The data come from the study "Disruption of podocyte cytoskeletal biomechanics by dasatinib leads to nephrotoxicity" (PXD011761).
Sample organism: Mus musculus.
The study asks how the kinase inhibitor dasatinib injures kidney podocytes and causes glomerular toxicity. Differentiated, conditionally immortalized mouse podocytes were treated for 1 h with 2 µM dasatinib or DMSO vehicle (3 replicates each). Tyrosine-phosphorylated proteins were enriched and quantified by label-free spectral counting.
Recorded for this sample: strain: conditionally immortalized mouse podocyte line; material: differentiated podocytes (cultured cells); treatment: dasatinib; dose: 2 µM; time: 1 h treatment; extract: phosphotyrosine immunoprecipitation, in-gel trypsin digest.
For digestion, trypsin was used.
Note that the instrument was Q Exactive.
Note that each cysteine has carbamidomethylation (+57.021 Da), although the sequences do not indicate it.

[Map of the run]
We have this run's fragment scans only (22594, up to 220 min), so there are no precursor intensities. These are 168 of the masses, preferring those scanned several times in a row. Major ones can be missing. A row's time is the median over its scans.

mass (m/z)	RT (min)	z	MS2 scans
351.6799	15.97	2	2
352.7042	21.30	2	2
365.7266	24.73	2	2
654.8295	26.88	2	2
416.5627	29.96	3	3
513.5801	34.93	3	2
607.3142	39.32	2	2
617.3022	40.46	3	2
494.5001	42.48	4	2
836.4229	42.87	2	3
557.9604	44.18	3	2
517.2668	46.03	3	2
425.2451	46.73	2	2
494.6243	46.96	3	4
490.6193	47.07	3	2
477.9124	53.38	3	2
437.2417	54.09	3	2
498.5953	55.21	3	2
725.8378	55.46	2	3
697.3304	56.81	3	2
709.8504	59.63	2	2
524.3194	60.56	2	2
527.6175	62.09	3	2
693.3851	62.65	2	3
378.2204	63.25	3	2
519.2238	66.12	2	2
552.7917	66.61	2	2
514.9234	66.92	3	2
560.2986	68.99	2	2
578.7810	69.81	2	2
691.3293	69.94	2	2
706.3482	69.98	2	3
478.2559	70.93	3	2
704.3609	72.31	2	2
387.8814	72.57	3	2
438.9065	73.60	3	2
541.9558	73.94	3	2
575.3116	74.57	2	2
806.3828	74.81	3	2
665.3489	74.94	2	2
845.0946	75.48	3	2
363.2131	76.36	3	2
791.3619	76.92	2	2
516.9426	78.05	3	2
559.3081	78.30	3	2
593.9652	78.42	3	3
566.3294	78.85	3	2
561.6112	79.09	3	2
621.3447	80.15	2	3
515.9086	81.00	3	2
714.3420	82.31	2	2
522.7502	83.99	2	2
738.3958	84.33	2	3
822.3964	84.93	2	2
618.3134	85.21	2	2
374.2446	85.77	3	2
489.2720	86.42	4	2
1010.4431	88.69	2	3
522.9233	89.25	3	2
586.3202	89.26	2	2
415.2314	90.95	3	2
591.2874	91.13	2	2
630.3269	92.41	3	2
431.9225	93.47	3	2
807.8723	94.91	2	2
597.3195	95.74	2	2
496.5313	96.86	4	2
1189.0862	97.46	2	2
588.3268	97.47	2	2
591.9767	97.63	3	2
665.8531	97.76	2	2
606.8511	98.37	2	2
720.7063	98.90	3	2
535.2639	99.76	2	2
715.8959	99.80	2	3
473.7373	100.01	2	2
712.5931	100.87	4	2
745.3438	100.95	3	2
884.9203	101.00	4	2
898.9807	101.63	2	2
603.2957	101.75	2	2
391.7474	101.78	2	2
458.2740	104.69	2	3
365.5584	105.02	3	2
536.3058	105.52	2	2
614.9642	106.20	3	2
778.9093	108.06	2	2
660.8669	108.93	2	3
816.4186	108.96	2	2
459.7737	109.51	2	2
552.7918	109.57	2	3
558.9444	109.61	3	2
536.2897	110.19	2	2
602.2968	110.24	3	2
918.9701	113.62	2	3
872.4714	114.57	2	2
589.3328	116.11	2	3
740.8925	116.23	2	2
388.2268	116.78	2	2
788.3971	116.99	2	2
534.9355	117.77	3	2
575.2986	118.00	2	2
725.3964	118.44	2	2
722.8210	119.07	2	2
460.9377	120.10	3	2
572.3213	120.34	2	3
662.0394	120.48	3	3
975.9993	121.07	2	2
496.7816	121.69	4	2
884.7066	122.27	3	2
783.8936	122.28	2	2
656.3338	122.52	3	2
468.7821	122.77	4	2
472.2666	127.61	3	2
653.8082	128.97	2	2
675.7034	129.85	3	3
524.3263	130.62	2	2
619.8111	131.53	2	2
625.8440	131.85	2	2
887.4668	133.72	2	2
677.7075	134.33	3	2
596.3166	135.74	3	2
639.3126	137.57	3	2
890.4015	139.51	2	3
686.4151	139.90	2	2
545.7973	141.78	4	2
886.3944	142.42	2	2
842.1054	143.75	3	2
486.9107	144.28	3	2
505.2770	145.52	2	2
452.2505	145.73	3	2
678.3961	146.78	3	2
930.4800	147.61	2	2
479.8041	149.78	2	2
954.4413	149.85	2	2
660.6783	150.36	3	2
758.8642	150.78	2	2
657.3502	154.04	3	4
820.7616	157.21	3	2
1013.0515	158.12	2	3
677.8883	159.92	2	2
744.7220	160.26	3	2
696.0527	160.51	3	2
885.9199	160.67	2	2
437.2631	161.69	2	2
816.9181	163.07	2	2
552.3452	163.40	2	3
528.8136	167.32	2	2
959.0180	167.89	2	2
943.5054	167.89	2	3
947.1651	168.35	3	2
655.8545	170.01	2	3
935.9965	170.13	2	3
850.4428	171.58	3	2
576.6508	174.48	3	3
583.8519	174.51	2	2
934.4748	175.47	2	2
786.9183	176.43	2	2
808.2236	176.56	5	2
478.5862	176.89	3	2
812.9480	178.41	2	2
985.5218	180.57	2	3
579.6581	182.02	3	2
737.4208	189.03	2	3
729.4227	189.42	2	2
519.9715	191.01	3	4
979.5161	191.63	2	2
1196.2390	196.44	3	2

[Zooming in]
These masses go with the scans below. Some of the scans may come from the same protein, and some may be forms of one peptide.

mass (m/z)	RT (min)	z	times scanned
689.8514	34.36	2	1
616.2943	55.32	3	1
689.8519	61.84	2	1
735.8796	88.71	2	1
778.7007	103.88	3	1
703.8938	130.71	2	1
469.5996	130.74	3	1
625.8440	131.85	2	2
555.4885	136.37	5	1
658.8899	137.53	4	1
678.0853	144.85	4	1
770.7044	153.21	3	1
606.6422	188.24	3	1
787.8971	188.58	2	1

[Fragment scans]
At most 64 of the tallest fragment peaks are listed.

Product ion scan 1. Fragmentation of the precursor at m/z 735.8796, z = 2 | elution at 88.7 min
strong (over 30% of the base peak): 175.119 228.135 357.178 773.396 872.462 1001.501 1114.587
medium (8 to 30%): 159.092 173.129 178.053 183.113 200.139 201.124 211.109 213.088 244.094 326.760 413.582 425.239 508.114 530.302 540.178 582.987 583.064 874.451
First choice: LNELEVENQNLR
Match confidence: 99%
Alternatives: -
Explained peaks:
mz,ion
175.119,y1
200.139,a2
211.109,b2-17
228.135,b2
244.094,internal NE
357.178,b3
530.302,y4
773.396,y6
872.462,y7
1001.501,y8
1114.587,y9

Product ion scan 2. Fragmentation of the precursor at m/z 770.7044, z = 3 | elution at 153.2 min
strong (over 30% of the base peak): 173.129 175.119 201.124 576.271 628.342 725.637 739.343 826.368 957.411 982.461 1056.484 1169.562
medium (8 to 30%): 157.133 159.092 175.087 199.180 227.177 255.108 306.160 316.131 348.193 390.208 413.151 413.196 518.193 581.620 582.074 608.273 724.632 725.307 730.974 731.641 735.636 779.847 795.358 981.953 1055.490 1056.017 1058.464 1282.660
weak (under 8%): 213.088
First choice: SLFWENNHLLVMSYGENTR
Match confidence: 99%
Alternatives: -
Explained peaks:
mz,ion
159.092,imm. W
173.129,a2
175.119,y1
199.180,internal LL-28
201.124,b2
227.177,internal LL
316.131,internal WE
348.193,b3
390.208,y3
576.271,y5
739.343,y6
826.368,y7
957.411,y8
981.953,y16^2
982.461,y16^2 isotope
1055.490,y17^2
1056.484,y9
1169.562,y10
1282.660,y11

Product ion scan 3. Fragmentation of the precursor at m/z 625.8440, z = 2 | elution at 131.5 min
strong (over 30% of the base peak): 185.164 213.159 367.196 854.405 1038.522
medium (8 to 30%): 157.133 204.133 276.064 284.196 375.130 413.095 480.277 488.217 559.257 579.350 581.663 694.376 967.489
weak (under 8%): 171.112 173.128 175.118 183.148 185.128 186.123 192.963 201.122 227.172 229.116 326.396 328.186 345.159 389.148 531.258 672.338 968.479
First choice: LVALCDVLYGK
Match confidence: 99%
Alternatives: -
Explained peaks:
mz,ion
157.133,internal AL-28
171.112,internal VA
185.128,internal AL
185.164,a2
186.123,y2-18
204.133,y2
213.159,b2
276.064,internal CD
284.196,b3
328.186,internal DVL
345.159,internal ALC
367.196,y3
375.130,internal CDV
389.148,internal LCD
480.277,y4
488.217,internal LCDV
579.350,y5
672.338,b6
694.376,y6
854.405,y7
967.489,y8
1038.522,y9

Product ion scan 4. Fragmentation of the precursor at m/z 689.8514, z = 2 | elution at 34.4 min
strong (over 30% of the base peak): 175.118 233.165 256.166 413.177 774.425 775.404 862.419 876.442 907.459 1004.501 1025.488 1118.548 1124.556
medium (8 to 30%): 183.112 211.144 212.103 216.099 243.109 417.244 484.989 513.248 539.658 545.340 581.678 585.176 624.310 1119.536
First choice: FINQTQTEEIR
Match confidence: 99%
Alternatives: -
Explained peaks:
mz,ion
175.118,y1
233.165,a2
243.109,internal NQ
417.244,y3
775.404,y6
876.442,y7
1004.501,y8
1118.548,y9

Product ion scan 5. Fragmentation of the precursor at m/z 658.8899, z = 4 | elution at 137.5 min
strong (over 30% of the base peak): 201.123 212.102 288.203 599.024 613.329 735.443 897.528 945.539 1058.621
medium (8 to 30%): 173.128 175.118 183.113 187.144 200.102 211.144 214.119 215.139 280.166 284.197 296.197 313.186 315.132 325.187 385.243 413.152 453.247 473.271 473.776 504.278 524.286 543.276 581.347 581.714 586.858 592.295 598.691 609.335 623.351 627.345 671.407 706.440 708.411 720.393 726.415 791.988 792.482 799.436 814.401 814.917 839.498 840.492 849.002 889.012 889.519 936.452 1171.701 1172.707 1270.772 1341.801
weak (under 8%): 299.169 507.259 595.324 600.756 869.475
First choice: VTIAQGGVLPNIQAVLLPKKTESQK
Match confidence: 99%
Alternatives: -
Explained peaks:
mz,ion
173.128,a2
183.113,b2-18
187.144,internal TI-28
200.102,internal AQ
201.123,b2
211.144,internal LP
212.102,internal PN
214.119,internal GGV
215.139,internal TI
284.197,internal AVL
296.197,b3-18
299.169,internal QAV
313.186,internal IAQ
325.187,internal LPN
385.243,b4
453.247,internal PNIQ
473.271,y8^2
473.776,y8^2 isotope
524.286,internal PNIQA
592.295,y5
598.691,y16^3
599.024,y16^3 isotope
609.335,b7-18
623.351,internal PNIQAV
627.345,b7
671.407,y12^2
708.411,b8-18
720.393,y6
726.415,b8
735.443,y13^2
791.988,y14^2
839.498,b9
840.492,y15-17^2
849.002,y15^2
889.012,y16-17^2
897.528,y16^2
945.539,y8
1058.621,y9
1171.701,y10
1172.707,y10 isotope
1270.772,y11
1341.801,y12

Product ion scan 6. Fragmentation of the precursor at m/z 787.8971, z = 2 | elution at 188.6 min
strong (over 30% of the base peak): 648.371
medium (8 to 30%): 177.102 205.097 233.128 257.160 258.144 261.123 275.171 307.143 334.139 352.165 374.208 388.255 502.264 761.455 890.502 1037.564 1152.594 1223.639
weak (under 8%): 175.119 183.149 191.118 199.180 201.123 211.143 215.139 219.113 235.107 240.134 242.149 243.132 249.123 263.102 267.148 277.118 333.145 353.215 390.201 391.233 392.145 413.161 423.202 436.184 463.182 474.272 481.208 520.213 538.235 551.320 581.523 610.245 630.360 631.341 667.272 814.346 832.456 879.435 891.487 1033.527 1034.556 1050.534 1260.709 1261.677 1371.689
First choice: GFFADFEIPYLQK
Match confidence: 99%
Alternatives: -
Explained peaks:
mz,ion
177.102,a2
183.149,internal IP-28
191.118,internal FA-28
205.097,b2
211.143,internal IP
215.139,internal EI-28
219.113,internal FA
233.128,internal PY-28
235.107,internal DF-28
242.149,internal LQ
243.132,internal EI
249.123,internal FE-28
257.160,y2-18
258.144,y2-17
261.123,internal PY
263.102,internal DF
275.171,y2
277.118,internal FE
334.139,internal FAD
352.165,b3
374.208,internal IPY
388.255,y3
390.201,internal FEI
392.145,internal DFE
423.202,b4
463.182,internal ADFE
481.208,internal FFAD
502.264,internal PYLQ
520.213,b5-18
538.235,b5
551.320,y4
631.341,y5-17
648.371,y5
761.455,y6
814.346,b7
890.502,y7
1037.564,y8
1152.594,y9
1223.639,y10

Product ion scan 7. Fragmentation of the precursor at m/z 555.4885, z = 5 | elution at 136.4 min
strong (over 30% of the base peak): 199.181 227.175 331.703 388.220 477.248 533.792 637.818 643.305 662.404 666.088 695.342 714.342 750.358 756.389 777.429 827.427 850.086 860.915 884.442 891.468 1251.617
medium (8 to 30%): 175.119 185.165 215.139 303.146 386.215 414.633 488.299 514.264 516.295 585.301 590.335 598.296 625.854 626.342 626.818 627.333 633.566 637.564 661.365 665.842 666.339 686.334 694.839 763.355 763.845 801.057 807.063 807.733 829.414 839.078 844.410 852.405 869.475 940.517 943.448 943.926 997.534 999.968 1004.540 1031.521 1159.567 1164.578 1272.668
First choice: ILEDRLEALGFQHSCINDYRPVK
Match confidence: 98%
Alternatives: -
Explained peaks:
mz,ion
199.181,a2
227.175,b2
331.703,y5^2
514.264,internal LEDR
516.295,internal YRPV
662.404,y5
666.339,b17^3
686.334,y11-17^2
694.839,y11^2
695.342,y11^2 isotope
750.358,y12-17^2
777.429,y6
852.405,y14-17^2
860.915,y14^2
869.475,b7
891.468,y7
940.517,b8
1004.540,y8
1164.578,y9
1251.617,y10

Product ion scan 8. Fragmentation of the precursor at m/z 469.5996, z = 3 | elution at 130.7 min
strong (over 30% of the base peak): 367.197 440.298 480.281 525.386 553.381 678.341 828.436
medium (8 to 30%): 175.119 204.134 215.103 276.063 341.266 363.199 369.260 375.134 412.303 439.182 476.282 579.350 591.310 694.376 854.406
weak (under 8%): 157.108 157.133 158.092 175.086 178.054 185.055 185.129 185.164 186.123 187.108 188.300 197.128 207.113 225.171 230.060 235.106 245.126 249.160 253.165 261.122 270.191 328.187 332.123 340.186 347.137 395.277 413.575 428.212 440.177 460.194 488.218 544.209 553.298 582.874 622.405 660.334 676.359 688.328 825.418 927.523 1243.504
Compared with scan 3, the neutral mass is about 156.10 Da heavier. The peaks in common include scan 3's y2, y3, y4, y5, y6 and y7. Shifted by that mass: that scan's b2 to 369.260 (b3 here), b3 to 440.298 (b4 here), b6 to 828.436 (b7 here).
First choice: RLVALCDVLYGK
Match confidence: 99%
Alternatives: -
Explained peaks:
mz,ion
157.133,internal AL-28
185.129,internal AL
186.123,y2-18
187.108,y2-17
204.134,y2
215.103,internal DV
253.165,b2-17
270.191,b2
276.063,internal CD
328.187,internal DVL
341.266,a3
367.197,y3
369.260,b3
375.134,internal CDV
412.303,a4
440.298,b4
480.281,y4
488.218,internal LCDV
525.386,a5
553.381,b5
579.350,y5
676.359,y6-18
694.376,y6
828.436,b7
854.406,y7

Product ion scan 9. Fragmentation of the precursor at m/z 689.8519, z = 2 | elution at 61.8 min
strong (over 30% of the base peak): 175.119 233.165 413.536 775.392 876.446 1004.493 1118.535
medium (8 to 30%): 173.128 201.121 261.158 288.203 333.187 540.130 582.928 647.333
The same precursor as scan 4, but 27 min later. The peaks in common include that scan's y1, y6, y7, y8 and y9.
First choice: FINQTQTEEIR
Match confidence: 99%
Alternatives: -
Explained peaks:
mz,ion
175.119,y1
233.165,a2
261.158,b2
288.203,y2
647.333,y5
775.392,y6
876.446,y7
1004.493,y8
1118.535,y9

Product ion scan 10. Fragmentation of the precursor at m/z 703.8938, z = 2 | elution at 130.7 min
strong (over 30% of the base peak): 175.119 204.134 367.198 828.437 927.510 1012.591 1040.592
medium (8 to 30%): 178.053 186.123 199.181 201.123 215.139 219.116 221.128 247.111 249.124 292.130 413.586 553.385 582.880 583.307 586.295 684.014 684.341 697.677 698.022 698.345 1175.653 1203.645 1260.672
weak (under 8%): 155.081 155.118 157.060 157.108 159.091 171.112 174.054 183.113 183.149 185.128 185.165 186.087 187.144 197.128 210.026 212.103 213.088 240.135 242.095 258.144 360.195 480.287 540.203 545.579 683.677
Same neutral mass as scan 8, in a different charge state and at about the same time. Recurring here: that scan's b5, b7, y2, y3 and y4.
First choice: RLVALCDVLYGK
Match confidence: 99%
Alternatives: -
Explained peaks:
mz,ion
171.112,internal VA
185.128,internal AL
186.123,y2-18
204.134,y2
367.198,y3
480.287,y4
553.385,b5
828.437,b7
927.510,b8
1012.591,a9
1040.592,b9
1175.653,a10
1203.645,b10
1260.672,b11

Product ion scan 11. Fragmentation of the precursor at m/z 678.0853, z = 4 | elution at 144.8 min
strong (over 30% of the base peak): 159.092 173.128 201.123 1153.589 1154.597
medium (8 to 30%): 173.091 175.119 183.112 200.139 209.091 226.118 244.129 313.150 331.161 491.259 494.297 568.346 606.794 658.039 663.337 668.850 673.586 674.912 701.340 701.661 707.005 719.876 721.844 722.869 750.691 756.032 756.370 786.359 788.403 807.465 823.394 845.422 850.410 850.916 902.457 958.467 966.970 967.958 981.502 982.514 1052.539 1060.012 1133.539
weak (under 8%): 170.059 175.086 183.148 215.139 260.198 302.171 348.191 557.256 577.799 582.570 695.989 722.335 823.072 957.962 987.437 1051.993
First choice: DKSLFWENNHLLVMSYGENTRR
Match confidence: 99%
Alternatives: -
Explained peaks:
mz,ion
159.092,imm. W
175.119,y1
226.118,b2-18
244.129,b2
313.150,b3-18
331.161,b3
348.191,internal SLF
557.256,y9^2
606.794,y10^2
663.337,y11^2
673.586,prec-18^4
707.005,y17^3
719.876,y12^2
756.032,y18^3
756.370,y18^3 isotope
788.403,y13^2
845.422,y14^2
902.457,y15^2
957.962,y16-18^2
958.467,y16-17^2
966.970,y16^2
1060.012,y17^2
1133.539,y18^2

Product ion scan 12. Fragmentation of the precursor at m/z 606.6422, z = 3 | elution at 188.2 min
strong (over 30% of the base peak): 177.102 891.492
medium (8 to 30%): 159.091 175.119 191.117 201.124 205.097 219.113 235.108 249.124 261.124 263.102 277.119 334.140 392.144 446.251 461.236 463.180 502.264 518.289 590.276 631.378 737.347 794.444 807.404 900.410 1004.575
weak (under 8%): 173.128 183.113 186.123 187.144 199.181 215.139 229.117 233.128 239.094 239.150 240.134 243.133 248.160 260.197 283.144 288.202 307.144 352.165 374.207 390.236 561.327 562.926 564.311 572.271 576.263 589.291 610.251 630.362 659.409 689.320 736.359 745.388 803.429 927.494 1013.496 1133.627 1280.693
Compared with scan 6, this peptide measures about 243.13 Da heavier. Shared peaks include that scan's b2 and b3. Shifted by that mass: that scan's y2 to 518.289 (y4 here), y3 to 631.378 (y5 here), y4 to 794.444 (y6 here), y5 to 891.492 (y7 here), y6 to 1004.575 (y8 here).
First choice: GFFADFEIPYLQKDK
Match confidence: 99%
Alternatives: -
Explained peaks:
mz,ion
177.102,a2
205.097,b2
334.140,internal FAD
352.165,b3
374.207,internal IPY
390.236,y3
392.144,internal DFE
446.251,y7^2
463.180,internal ADFE
502.264,internal PYLQ
518.289,y4
630.362,internal PYLQK
631.378,y5
745.388,internal PYLQKD
794.444,y6
807.404,y13^2
891.492,y7
1004.575,y8
1133.627,y9
1280.693,y10

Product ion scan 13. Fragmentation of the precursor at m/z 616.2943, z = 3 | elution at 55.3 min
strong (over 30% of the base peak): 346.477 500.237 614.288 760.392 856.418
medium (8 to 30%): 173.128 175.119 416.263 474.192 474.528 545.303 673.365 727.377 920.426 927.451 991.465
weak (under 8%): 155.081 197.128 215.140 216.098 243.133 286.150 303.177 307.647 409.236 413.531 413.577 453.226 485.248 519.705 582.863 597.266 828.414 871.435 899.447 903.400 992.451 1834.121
First choice: AREQELEACSQELQR
Match confidence: 99%
Alternatives: -
Explained peaks:
mz,ion
175.119,y1
215.140,internal EL-28
216.098,internal SQ
243.133,internal EL
286.150,y2-17
303.177,y2
307.647,b5^2
416.263,y3
485.248,b4
500.237,internal EQEL
545.303,y4
597.266,b5-17
614.288,b5
673.365,y5
727.377,b6
760.392,y6
856.418,b7
903.400,y7-17
920.426,y7
927.451,b8
991.465,y8

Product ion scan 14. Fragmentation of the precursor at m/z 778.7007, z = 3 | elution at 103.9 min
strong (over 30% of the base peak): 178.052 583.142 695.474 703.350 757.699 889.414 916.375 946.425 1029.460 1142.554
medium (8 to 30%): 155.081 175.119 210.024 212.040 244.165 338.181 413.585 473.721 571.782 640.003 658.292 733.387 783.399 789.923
First choice: M[+15.9949]RPEQEELVM[+15.9949]LGADHVEYR
Match confidence: 90%
Alternatives: -
Explained peaks:
mz,ion
175.119,y1
338.181,y2
473.721,y8^2
658.292,b5
703.350,y5
889.414,y7
916.375,b7
946.425,y8
1029.460,b8
1142.554,y10-64

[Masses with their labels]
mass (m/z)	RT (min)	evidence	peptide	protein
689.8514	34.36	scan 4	FINQTQTEEIR	Plekhh2
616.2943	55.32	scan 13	AREQELEACSQELQR	Lzts2
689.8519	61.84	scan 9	FINQTQTEEIR	Plekhh2
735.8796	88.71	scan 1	LNELEVENQNLR	Plekhh2
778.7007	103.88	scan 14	M[+15.9949]RPEQEELVM[+15.9949]LGADHVEYR	Tpst2
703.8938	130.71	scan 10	RLVALCDVLYGK	Bst1
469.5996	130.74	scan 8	RLVALCDVLYGK	Bst1
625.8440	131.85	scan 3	LVALCDVLYGK	Bst1
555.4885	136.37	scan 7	ILEDRLEALGFQHSCINDYRPVK	Bst1
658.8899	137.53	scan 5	VTIAQGGVLPNIQAVLLPKKTESQK	H2aj
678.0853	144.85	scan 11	DKSLFWENNHLLVMSYGENTRR	Bst1
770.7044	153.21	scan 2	SLFWENNHLLVMSYGENTR	Bst1
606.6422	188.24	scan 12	GFFADFEIPYLQKDK	Bst1
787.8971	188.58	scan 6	GFFADFEIPYLQK	Bst1

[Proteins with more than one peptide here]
- Scans 1, 4 and 9: 2 peptides of Pleckstrin homology domain-containing family H member 2 (Plekhh2, Q8C115). These scans cover residues 138-160 of its 1491 residues.
- Scans 2, 3, 6, 7, 8, 10, 11 and 12: 7 peptides of ADP-ribosyl cyclase/cyclic ADP-ribose hydrolase 2 (Bst1, Q64277). These scans cover residues 97-129, 197-211 and 238-260 of its 311 residues.